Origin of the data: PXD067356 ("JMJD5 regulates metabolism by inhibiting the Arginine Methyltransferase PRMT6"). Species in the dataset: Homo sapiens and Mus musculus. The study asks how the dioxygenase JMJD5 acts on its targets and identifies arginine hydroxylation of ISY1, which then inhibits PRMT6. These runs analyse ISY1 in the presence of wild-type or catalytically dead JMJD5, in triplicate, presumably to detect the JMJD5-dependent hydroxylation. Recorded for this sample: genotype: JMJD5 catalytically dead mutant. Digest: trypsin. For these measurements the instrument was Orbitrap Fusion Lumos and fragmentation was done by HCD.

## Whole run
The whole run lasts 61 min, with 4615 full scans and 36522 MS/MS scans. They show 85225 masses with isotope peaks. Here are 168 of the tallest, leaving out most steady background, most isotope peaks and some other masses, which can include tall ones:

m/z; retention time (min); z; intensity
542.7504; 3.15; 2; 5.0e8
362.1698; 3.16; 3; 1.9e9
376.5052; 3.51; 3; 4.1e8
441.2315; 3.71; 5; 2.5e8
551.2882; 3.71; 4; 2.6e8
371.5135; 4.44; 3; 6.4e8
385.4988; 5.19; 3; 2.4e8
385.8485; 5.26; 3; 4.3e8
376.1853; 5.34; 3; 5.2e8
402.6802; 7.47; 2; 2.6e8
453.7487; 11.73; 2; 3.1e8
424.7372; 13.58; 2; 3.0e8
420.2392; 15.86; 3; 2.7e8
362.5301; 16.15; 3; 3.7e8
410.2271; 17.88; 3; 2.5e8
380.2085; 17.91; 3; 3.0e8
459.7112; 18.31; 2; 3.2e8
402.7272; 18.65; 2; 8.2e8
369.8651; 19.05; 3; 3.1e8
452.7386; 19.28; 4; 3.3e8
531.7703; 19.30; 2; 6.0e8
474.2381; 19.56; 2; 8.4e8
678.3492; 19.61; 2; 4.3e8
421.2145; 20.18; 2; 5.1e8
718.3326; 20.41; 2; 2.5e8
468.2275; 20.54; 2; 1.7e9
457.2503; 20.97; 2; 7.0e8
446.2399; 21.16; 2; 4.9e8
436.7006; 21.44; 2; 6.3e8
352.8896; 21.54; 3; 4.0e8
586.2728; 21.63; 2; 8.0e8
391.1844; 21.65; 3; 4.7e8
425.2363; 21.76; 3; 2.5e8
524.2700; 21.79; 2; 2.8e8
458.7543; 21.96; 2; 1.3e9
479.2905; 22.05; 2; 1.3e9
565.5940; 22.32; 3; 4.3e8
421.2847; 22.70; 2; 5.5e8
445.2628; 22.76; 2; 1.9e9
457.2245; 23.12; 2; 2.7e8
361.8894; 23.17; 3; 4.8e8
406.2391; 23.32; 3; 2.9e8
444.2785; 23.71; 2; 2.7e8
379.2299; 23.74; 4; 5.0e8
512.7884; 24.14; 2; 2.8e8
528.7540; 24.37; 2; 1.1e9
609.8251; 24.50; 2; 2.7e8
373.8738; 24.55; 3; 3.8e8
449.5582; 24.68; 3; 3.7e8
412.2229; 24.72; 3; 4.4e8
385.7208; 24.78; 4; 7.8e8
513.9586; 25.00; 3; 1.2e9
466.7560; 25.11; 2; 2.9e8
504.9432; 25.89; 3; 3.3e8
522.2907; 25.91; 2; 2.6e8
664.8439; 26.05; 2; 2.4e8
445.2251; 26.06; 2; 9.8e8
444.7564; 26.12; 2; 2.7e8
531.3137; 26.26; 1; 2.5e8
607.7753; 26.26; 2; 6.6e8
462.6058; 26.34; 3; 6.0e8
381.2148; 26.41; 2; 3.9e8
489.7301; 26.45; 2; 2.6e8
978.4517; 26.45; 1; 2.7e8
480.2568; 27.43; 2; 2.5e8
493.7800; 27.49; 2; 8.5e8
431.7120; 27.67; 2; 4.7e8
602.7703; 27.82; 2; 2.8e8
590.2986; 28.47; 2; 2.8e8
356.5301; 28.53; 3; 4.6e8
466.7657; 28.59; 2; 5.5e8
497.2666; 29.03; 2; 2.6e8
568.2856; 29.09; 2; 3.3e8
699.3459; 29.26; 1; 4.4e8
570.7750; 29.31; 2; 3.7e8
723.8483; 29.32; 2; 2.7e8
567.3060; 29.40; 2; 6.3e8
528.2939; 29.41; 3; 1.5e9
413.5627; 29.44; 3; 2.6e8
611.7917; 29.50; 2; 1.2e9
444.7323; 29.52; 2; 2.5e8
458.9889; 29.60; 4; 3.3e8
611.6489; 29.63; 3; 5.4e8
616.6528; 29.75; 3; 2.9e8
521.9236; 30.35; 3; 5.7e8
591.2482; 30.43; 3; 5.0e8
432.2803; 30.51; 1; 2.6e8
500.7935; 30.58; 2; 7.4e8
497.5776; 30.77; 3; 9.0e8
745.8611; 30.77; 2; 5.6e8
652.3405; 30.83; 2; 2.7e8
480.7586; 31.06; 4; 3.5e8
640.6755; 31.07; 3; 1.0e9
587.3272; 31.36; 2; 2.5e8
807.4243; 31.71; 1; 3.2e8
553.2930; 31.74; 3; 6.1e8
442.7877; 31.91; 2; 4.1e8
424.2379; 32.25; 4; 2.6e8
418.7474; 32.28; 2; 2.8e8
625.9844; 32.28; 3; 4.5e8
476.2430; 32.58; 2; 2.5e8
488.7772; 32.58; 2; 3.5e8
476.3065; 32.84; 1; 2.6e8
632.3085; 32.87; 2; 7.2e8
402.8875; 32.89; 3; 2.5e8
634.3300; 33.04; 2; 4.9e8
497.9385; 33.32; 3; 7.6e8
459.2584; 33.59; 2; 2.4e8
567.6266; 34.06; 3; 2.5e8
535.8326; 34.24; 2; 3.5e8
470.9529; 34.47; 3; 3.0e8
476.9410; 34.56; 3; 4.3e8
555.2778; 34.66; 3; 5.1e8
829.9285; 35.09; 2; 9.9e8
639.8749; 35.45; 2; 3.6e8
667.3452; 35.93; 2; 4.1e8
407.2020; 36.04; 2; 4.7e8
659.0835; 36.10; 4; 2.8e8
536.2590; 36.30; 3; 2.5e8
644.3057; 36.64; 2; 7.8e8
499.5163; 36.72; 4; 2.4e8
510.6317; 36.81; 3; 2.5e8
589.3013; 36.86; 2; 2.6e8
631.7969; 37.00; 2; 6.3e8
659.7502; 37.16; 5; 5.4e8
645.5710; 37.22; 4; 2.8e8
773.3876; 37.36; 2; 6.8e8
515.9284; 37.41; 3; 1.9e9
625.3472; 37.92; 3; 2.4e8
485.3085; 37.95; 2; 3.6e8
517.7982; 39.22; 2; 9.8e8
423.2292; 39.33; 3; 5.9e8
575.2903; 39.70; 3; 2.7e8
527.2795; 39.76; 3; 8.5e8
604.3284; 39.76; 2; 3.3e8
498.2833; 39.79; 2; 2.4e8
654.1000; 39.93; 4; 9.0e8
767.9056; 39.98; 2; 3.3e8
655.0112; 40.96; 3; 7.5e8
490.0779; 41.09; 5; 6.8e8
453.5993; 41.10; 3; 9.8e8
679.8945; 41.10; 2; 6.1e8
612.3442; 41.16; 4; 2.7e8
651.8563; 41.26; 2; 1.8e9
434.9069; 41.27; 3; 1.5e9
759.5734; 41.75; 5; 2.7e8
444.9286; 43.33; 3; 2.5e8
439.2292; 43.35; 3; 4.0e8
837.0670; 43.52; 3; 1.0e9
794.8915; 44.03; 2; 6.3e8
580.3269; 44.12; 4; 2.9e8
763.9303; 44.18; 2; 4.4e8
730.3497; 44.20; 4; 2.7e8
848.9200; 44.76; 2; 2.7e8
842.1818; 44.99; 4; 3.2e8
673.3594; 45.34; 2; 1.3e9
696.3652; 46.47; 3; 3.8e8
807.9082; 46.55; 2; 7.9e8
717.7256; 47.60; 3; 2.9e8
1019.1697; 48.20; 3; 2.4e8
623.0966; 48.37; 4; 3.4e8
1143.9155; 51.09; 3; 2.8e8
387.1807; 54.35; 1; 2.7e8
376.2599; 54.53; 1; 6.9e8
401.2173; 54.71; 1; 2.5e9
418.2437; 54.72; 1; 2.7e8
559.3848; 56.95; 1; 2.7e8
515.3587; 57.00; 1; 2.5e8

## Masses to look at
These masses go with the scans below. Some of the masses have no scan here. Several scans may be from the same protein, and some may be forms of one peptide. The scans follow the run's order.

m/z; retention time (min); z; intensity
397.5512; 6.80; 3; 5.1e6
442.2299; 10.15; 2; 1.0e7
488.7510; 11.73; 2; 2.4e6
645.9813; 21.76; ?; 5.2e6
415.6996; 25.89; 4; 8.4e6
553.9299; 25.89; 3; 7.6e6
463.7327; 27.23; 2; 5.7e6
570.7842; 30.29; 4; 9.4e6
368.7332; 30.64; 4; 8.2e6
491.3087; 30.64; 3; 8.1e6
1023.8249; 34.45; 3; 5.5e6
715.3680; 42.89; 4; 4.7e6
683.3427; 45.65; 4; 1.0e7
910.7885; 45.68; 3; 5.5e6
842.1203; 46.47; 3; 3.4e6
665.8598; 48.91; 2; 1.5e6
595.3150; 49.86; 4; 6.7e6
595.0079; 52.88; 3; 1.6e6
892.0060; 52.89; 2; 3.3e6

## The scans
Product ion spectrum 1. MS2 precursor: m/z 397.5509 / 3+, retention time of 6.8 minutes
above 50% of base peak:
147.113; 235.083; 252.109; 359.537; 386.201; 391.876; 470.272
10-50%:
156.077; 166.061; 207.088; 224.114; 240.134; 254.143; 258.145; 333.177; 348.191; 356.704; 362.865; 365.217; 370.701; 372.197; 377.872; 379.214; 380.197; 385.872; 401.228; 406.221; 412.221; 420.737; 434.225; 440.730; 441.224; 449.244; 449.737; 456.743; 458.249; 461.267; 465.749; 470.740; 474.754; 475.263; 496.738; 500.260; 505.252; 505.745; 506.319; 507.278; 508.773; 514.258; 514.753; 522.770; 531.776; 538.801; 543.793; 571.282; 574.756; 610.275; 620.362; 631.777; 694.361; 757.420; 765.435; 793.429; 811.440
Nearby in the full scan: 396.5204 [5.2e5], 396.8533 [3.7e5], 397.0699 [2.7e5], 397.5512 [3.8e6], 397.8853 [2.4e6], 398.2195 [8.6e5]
Interpretation: no confident match

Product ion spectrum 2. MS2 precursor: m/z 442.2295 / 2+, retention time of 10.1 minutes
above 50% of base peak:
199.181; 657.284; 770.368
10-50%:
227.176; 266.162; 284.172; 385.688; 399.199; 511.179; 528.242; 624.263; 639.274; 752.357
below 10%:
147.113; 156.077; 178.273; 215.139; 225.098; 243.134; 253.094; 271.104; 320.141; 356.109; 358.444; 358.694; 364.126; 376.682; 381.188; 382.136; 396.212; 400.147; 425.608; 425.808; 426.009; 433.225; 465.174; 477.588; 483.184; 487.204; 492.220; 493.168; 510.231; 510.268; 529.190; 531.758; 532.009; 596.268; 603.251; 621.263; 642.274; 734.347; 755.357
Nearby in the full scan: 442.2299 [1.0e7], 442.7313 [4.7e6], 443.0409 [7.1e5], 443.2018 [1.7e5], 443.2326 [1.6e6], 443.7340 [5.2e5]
Interpretation: ILEEDHK (prob. 99%)
Fragment ions: 657.284 y5, 770.368 y6, 199.181 a2, 284.172 y2, 639.274 y5-H2O, 227.176 b2, 528.242 y4, 511.179 int EEDH, 752.357 y6-H2O, 266.162 y2-H2O, 385.688 y6(2+), 399.199 y3, 510.231 y4-H2O, 320.141 y5-H2O(2+), 243.134 int LE, 253.094 int DH, 147.113 y1, 381.188 y3-H2O, 215.139 int LE-CO, 382.136 int EDH, 225.098 int DH-CO, 364.126 int EDH-H2O, 376.682 y6-H2O(2+), 487.204 int LEED, 433.225 parent-H2O(2+)

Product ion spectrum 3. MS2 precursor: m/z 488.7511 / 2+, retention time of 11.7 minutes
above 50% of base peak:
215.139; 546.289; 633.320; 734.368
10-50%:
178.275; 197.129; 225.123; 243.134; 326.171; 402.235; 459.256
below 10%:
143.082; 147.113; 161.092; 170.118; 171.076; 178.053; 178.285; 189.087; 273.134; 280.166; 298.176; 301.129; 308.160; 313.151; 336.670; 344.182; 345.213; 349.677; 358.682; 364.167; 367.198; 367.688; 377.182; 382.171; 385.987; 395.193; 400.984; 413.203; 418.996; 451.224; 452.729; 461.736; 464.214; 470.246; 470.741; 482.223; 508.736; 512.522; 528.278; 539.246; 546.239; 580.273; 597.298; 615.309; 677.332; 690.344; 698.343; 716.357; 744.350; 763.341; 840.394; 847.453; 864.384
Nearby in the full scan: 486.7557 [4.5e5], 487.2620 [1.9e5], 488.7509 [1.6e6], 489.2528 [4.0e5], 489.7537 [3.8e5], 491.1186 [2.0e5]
Interpretation: ELTSSGGPTK (prob. 99%)
Fragment ions: 734.368 y8, 633.320 y7, 546.289 y6, 215.139 a2, 459.256 y5, 326.171 b3-H2O, 243.134 b2, 402.235 y4, 225.123 b2-H2O, 345.213 y3, 147.113 y1, 171.076 int TS-H2O, 161.092 int TS-CO, 528.278 y6-H2O, 367.688 y8(2+), 716.357 y8-H2O, 615.309 y7-H2O, 308.160 y7-H2O(2+), 847.453 y9, 189.087 int TS, 313.151 int GGPT, 413.203 b4-H2O, 358.682 y8-H2O(2+), 344.182 b3

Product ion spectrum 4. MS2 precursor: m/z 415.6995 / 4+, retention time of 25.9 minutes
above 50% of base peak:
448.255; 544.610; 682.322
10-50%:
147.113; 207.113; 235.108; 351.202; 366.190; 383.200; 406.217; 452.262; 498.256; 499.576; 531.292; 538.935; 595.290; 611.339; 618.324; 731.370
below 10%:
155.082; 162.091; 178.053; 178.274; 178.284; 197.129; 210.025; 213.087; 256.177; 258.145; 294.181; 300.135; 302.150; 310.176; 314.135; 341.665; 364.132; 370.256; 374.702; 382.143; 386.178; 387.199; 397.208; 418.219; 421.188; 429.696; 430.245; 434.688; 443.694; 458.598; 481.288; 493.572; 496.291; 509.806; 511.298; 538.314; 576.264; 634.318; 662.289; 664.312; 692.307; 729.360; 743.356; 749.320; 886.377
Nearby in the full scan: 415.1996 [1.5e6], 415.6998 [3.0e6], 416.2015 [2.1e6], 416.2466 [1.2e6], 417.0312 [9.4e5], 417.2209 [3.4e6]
Interpretation: YNRDFESHITSYK (prob. 99%)
Fragment ions: 147.113 y1, 366.190 y6-NH3(2+), 498.256 y4, 611.339 y5, 499.576 y12(3+), 406.217 a3, 731.370 y6-NH3, 374.702 y6(2+), 397.208 y3, 310.176 y2, 418.219 y7(2+)
Another precursor seems to contribute: FSM[Oxidation]PGFK (2+, m/z 415.20): 235.108 b2, 294.181 y2, 351.202 y3, 382.143 b3, 448.255 y4, 595.290 y5, 682.322 y6

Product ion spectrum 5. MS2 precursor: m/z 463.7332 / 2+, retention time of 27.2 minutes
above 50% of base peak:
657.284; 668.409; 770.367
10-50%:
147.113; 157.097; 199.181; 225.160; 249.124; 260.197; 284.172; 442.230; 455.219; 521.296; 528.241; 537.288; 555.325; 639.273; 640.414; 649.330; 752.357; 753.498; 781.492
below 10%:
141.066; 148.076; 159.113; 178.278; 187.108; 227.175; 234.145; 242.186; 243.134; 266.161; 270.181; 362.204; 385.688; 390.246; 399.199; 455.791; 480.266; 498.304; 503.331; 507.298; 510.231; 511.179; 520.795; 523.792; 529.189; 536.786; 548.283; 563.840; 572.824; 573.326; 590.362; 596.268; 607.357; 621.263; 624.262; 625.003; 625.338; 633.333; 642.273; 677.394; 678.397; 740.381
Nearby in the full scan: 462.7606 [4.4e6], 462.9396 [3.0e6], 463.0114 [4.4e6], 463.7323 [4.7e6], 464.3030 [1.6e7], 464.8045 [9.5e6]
Relative to scan 2, this peptide measures about 43.01 Da heavier. The peaks in common include that scan's y1, y2, y3, y4, y5, y6 and y6(2+). Shifted by that mass: that scan's b2 to 270.181.
Interpretation: [Carbamyl]-ILEEDHK (prob. 85%)
Fragment ions: 770.367 y6, 657.284 y5, 147.113 y1, 284.172 y2, 157.097 b1, 639.273 y5-H2O, 528.241 y4, 752.357 y6-H2O, 455.219 parent-NH3(2+), 385.688 y6(2+), 510.231 y4-H2O, 266.161 y2-H2O, 511.179 int EEDH, 399.199 y3, 270.181 b2, 242.186 a2, 243.134 int LE

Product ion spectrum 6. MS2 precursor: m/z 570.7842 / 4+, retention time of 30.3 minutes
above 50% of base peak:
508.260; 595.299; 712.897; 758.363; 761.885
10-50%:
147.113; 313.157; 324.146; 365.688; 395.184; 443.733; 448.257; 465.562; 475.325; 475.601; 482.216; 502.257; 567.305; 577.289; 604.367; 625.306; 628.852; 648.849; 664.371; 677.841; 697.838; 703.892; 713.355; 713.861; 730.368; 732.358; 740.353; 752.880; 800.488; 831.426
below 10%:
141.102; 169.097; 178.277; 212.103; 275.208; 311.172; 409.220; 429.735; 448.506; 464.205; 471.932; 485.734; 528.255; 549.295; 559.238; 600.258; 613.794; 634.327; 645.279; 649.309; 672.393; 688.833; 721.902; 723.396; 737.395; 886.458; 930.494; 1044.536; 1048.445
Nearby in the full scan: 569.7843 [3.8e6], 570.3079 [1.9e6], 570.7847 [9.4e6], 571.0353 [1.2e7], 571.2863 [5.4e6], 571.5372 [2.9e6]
Interpretation: WHASLYPASGRSS[Phospho]PVESLKK (prob. 75%) / WHASLYPASGRS[Phospho]SPVESLKK (prob. 20%)
The site of the modification is ambiguous.
Fragment ions (first sequence): 761.885 y14(2+), 508.260 y14(3+), 595.299 b5, 758.363 b6, 712.897 y14-H3PO4(2+), 677.841 y12(2+), 577.289 b5-H2O, 713.861 y13(2+) isotope, 713.355 y13(2+), 800.488 y7, 324.146 b2, 664.371 y13-H3PO4(2+), 628.852 y12-H3PO4(2+), 730.368 a6, 567.305 a5, 740.353 b6-H2O, 147.113 y1, 482.216 b4, 752.880 y14-H2O(2+), 604.367 y5, 395.184 b3, 475.325 y4, 141.102 int PA-CO, 275.208 y2, 169.097 int PA, 464.205 b4-H2O, 409.220 int HASL, 634.327 y11(2+)

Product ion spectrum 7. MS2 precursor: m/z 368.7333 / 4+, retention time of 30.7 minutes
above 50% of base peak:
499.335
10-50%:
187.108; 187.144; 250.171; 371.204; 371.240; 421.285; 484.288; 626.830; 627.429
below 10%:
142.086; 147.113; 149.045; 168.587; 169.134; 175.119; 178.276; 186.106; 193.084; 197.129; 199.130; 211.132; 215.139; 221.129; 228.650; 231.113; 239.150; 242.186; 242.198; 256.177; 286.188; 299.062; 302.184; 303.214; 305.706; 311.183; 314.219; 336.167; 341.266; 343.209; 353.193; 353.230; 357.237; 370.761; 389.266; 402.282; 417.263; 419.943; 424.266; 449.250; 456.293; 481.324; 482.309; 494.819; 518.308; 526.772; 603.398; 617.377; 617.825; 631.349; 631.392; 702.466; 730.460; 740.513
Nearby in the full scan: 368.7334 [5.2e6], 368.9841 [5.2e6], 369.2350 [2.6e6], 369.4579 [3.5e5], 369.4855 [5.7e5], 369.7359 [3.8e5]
Interpretation: DVRIFTLKPVRK (prob. 99%)
Fragment ions: 499.335 y4, 371.204 b3, 187.108 a2, 627.429 y5, 187.144 int TL-CO, 484.288 b4, 421.285 y7(2+), 250.171 y4(2+), 456.293 a4, 314.219 y5(2+), 482.309 y4-NH3, 402.282 y3, 518.308 int RIFT, 353.230 int PVR, 494.819 y8(2+), 242.186 int LK, 186.106 b3(2+), 370.761 y6(2+), 740.513 y6, 481.324 y4-H2O, 305.706 y5-NH3(2+), 256.177 int VR, 147.113 y1, 303.214 y2, 419.943 y10(3+), 343.209 a3, 353.193 b3-H2O, 417.263 int RIF, 169.134 int PV-CO, 215.139 int TL, 286.188 y2-NH3, 197.129 int PV

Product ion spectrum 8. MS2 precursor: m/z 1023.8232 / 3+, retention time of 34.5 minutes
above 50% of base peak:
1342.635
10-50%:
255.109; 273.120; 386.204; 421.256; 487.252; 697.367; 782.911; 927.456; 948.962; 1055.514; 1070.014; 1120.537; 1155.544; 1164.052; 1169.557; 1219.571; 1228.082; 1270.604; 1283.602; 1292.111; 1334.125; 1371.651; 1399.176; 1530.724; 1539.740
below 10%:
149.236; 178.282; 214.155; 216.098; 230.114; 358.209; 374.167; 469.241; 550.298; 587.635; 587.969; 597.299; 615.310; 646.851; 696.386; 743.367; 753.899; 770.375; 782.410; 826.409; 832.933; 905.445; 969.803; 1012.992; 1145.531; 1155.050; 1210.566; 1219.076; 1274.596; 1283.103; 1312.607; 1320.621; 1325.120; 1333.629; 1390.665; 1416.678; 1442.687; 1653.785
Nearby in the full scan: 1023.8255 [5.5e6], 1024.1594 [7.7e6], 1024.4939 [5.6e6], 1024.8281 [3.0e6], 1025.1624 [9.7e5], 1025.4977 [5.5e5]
Interpretation: GSQITQQSTNQSRNPATTNQTEFERVF (prob. 99%)
Fragment ions: 1342.635 y23(2+), 1228.082 y21(2+), 1164.052 y20(2+), 1292.111 y22(2+), 273.120 b3, 1371.651 y11, 1399.176 y24(2+), 927.456 y7, 1270.604 y10, 1334.125 y23-NH3(2+), 1219.571 y21-NH3(2+), 255.109 b3-H2O, 1539.740 y13, 1120.537 y19(2+), 487.252 b5, 386.204 b4, 1169.557 y9, 1283.602 y22-NH3(2+), 948.962 y16(2+), 697.367 y5, 1070.014 y18(2+), 1055.514 y8, 1155.544 b11-H2O, 1530.724 b14, 421.256 y3, 826.409 y6, 1333.629 y23-H2O(2+), 1219.076 y21-H2O(2+), 1012.992 y17(2+), 358.209 a4, 469.241 b5-H2O, 1325.120 b24(2+), 1390.665 y24-NH3(2+), 1442.687 y12, 597.299 b6-H2O, 905.445 y15(2+), 743.367 b7, 1653.785 y14, 770.375 y13(2+), 550.298 y4, 230.114 int TQ, 1283.103 y22-H2O(2+), 1155.050 y20-H2O(2+), 615.310 b6, 216.098 int SQ, 1416.678 b13

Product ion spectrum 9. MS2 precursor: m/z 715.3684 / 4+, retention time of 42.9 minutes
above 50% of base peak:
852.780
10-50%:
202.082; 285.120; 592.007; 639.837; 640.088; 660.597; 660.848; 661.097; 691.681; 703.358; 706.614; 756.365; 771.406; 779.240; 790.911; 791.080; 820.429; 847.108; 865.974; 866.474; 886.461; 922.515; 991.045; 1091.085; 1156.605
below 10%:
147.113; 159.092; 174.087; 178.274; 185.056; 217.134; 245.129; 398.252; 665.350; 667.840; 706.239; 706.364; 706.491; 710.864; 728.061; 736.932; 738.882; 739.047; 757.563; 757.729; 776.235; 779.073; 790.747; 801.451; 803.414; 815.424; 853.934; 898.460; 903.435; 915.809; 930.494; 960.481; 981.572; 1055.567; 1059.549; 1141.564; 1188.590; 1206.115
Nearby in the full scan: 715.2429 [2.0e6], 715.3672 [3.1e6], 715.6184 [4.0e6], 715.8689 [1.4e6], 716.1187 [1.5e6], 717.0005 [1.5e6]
Interpretation: NSTPFMAEHLEETLSAVTNNRQLKK (prob. 99%)
Fragment ions: 852.780 y22(3+), 640.088 y22(4+) isotope, 886.461 y23(3+), 202.082 b2, 639.837 y22(4+), 866.474 y15(2+) isotope, 820.429 y21(3+), 771.406 y20(3+), 922.515 y16(2+), 865.974 y15(2+), 991.045 y17(2+), 285.120 b3-H2O, 1091.085 y19(2+), 1156.605 y20(2+), 174.087 a2, 398.252 int RQL, 147.113 y1, 1055.567 y18(2+), 801.451 y14(2+), 710.864 parent-H2O(4+), 185.056 b2-NH3, 736.932 y13(2+)

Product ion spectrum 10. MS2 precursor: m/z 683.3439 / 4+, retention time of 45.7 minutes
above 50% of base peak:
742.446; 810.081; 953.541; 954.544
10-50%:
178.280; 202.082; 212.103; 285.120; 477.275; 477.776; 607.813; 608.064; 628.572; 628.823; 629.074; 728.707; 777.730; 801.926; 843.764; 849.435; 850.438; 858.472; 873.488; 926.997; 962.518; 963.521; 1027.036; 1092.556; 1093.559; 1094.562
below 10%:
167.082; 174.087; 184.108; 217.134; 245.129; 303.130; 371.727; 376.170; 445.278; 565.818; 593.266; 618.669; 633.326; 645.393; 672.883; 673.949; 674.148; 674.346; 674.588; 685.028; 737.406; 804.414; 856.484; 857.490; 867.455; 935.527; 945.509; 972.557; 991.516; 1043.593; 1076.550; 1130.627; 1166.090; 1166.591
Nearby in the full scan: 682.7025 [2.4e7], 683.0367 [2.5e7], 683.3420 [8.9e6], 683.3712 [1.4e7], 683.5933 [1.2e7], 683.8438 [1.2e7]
Against scan 9, this peptide measures about 128.10 Da lighter. Recurring here: scan 9's b2. Shifted by that mass, divided by the ion's charge: that scan's y13(2+) to 672.883 (y12(2+) here), y14(2+) to 737.406 (y13(2+) here), y15(2+) to 801.926 (y14(2+) here), y16(2+) to 858.472 (y15(2+) here), y17(2+) to 926.997 (y16(2+) here).
Interpretation: NSTPFMAEHLEETLSAVTNNRQLK (prob. 99%)
Fragment ions: 810.081 y21(3+), 954.544 y8-H2O, 477.776 y8-H2O(2+), 608.064 y21(4+) isotope, 607.813 y21(4+), 843.764 y22(3+), 202.082 b2, 728.707 y19(3+), 777.730 y20(3+), 801.926 y14(2+), 926.997 y16(2+), 873.488 y7, 1027.036 y18(2+), 1092.556 y19(2+), 858.472 y15(2+), 285.120 b3-H2O, 685.028 y18(3+), 245.129 int PF, 174.087 a2, 1130.627 y10, 991.516 y17(2+), 1166.591 y20(2+) isotope, 217.134 int PF-CO, 737.406 y13(2+), 972.557 y8, 565.818 y10(2+), 303.130 b3, 1043.593 y9, 1166.090 y20(2+), 672.883 y12(2+), 376.170 int PFM
Another precursor seems to contribute: KLESYLDLMPNPSLAQVK (3+, m/z 682.70): 445.278 y4, 645.393 y6, 742.446 y7, 849.435 b7, 856.484 y8, 953.541 y9, 962.518 b8, 1093.559 b9

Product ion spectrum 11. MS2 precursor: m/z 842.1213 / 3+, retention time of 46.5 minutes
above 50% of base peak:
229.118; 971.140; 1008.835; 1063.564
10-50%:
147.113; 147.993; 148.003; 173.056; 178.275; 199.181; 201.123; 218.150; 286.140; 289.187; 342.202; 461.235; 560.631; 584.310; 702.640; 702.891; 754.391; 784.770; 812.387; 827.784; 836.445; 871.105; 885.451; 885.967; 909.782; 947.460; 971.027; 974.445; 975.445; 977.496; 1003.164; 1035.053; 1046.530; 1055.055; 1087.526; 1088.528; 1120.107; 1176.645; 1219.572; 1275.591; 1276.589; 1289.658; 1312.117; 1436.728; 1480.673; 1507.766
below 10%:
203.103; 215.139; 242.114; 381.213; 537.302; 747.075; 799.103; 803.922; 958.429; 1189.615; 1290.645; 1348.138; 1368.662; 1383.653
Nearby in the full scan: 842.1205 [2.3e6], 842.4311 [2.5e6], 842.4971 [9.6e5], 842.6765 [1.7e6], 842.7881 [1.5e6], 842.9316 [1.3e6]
Interpretation: [Carbamyl]-ELLGQGLLLRSLQERNQEQEK (prob. 40%)
Fragment ions: 1063.564 y18(2+), 286.140 b2, 1120.107 y19(2+), 147.113 y1, 173.056 b1, 971.027 y16(2+), 836.445 parent-NH3(3+), 1055.055 y18-NH3(2+), 1035.053 y17(2+), 784.770 y20(3+), 584.310 b5, 885.967 y14(2+), 1176.645 y20(2+), 747.075 y19(3+), 1189.615 b20(2+), 381.213 b3-H2O

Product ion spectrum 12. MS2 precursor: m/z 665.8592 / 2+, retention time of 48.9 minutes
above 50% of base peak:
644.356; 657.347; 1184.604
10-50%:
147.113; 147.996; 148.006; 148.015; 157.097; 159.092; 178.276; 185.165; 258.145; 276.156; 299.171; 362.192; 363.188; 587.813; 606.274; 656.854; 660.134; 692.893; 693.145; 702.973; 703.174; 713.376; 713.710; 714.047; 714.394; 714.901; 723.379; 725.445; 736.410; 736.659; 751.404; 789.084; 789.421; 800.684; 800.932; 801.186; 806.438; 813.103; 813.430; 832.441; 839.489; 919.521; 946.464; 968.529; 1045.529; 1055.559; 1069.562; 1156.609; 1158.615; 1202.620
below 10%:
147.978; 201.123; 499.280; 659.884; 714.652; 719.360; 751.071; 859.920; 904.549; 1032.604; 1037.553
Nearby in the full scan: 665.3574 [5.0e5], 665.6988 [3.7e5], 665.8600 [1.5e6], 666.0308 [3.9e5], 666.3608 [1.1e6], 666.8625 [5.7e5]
Interpretation: [Carbamyl]-LWRLLNESEK (prob. 90%)
Fragment ions: 657.347 parent-NH3(2+), 1184.604 b9, 968.529 b7, 147.113 y1, 363.188 y3, 725.445 b5, 656.854 parent-H2O(2+), 1055.559 b8, 606.274 y5, 159.092 immonium W, 839.489 b6, 276.156 y2, 832.441 y7, 1156.609 y9-H2O, 258.145 y2-H2O, 587.813 y9(2+), 157.097 b1, 499.280 b3, 1037.553 b8-H2O, 719.360 y6

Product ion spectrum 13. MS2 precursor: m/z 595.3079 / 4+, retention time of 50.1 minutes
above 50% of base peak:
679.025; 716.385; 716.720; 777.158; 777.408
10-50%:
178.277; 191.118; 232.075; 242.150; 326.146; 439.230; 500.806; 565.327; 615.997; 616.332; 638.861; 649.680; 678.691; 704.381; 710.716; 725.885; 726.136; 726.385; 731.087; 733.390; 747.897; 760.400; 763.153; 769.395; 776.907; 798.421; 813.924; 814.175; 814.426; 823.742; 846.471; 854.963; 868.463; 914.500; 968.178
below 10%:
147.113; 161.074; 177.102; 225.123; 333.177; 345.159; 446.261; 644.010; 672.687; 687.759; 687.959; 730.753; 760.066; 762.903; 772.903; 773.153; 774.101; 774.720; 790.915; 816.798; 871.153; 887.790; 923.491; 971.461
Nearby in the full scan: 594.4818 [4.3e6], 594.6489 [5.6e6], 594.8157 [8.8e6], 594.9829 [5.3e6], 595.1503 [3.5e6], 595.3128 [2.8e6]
Interpretation: [Carbamyl]-GMLSTHLTSMFEYLAPPRRK (prob. 80%)
Fragment ions: 716.720 y18(3+) isotope, 716.385 y18(3+), 679.025 y17(3+) isotope, 678.691 y17(3+), 798.421 y13(2+), 854.963 y14(2+), 616.332 y15(3+) isotope, 638.861 y10(2+), 747.897 y12(2+), 615.997 y15(3+), 565.327 y9(2+), 500.806 y8(2+), 232.075 b2, 760.400 y19(3+) isotope, 704.381 y11(2+), 649.680 y16(3+), 326.146 int STH, 439.230 int LSTH, 760.066 y19(3+), 147.113 y1, 923.491 y15(2+), 345.159 b3, 971.461 b9

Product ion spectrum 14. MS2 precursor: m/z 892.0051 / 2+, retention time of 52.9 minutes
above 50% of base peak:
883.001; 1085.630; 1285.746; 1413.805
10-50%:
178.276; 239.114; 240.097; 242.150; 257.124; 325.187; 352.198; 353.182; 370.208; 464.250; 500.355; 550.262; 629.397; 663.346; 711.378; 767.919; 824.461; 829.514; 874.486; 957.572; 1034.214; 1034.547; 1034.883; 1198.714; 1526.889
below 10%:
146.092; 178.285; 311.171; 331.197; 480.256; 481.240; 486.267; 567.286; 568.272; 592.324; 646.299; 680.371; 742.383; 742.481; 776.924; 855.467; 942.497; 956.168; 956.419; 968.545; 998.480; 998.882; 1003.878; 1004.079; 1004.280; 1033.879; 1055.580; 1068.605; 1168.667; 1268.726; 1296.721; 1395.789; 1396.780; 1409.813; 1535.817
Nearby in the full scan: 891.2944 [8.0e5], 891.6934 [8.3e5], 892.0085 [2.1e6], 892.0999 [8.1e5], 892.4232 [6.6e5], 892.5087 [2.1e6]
Interpretation: QQIQSIQQSIERLLV (prob. 99%)
Fragment ions: 883.001 parent-H2O(2+), 1285.746 y11, 1085.630 y9, 1413.805 y12, 1526.889 y13, 957.572 y8, 353.182 b3-NH3, 257.124 b2, 829.514 y7, 1198.714 y10, 240.097 b2-NH3, 370.208 b3, 767.919 b13-H2O(2+), 239.114 b2-H2O, 242.150 int QI, 824.461 b14-H2O(2+), 500.355 y4, 352.198 b3-H2O, 711.378 b12-H2O(2+), 629.397 y5, 481.240 b4-NH3, 742.481 y6, 568.272 b5-NH3, 1396.780 y12-NH3, 480.256 b4-H2O, 1068.605 y9-NH3, 776.924 b13(2+), 567.286 b5-H2O, 486.267 int SIER, 1268.726 y11-NH3, 1535.817 b13-NH3, 680.371 b6-H2O, 1395.789 y12-H2O

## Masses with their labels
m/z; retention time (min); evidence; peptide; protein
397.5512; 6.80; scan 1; unlabelled; -
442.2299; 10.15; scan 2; ILEEDHK; EIF4ENIF1
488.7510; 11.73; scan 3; ELTSSGGPTK; SEH1L
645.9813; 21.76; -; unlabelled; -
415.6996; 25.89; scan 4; YNRDFESHITSYK; EIF3CL (or a close relative)
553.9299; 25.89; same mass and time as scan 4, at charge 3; YNRDFESHITSYK; EIF3CL (or a close relative)
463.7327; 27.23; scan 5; [Carbamyl]-ILEEDHK; EIF4ENIF1
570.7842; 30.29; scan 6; WHASLYPASGRSS[Phospho]PVESLKK (site uncertain); EIF4ENIF1
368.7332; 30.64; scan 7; DVRIFTLKPVRK; SEH1L
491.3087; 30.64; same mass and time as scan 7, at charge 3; DVRIFTLKPVRK; SEH1L
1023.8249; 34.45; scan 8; GSQITQQSTNQSRNPATTNQTEFERVF; CDK9
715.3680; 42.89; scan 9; NSTPFMAEHLEETLSAVTNNRQLKK; EIF4ENIF1
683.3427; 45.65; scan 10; NSTPFMAEHLEETLSAVTNNRQLK; EIF4ENIF1
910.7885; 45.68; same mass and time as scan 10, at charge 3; NSTPFMAEHLEETLSAVTNNRQLK; EIF4ENIF1
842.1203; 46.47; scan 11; [Carbamyl]-ELLGQGLLLRSLQERNQEQEK (only a guess); EIF3CL (or a close relative), if the peptide is right
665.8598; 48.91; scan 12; [Carbamyl]-LWRLLNESEK; SOX9
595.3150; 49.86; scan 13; [Carbamyl]-GMLSTHLTSMFEYLAPPRRK (uncertain); CDK9, if the peptide is right
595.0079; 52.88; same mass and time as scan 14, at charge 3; QQIQSIQQSIERLLV; SNU13
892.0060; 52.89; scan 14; QQIQSIQQSIERLLV; SNU13

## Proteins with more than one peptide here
- Scans 2, 5, 6, 9 and 10: 4 peptides of Eukaryotic translation initiation factor 4E transporter (EIF4ENIF1, Q9NRA8). These scans cover residues 66-85, 242-248 and 453-477 of its 985 residues.
- Scans 3 and 7: 2 peptides of Nucleoporin SEH1 (SEH1L, Q96EE3). These scans cover residues 244-265 of its 360 residues.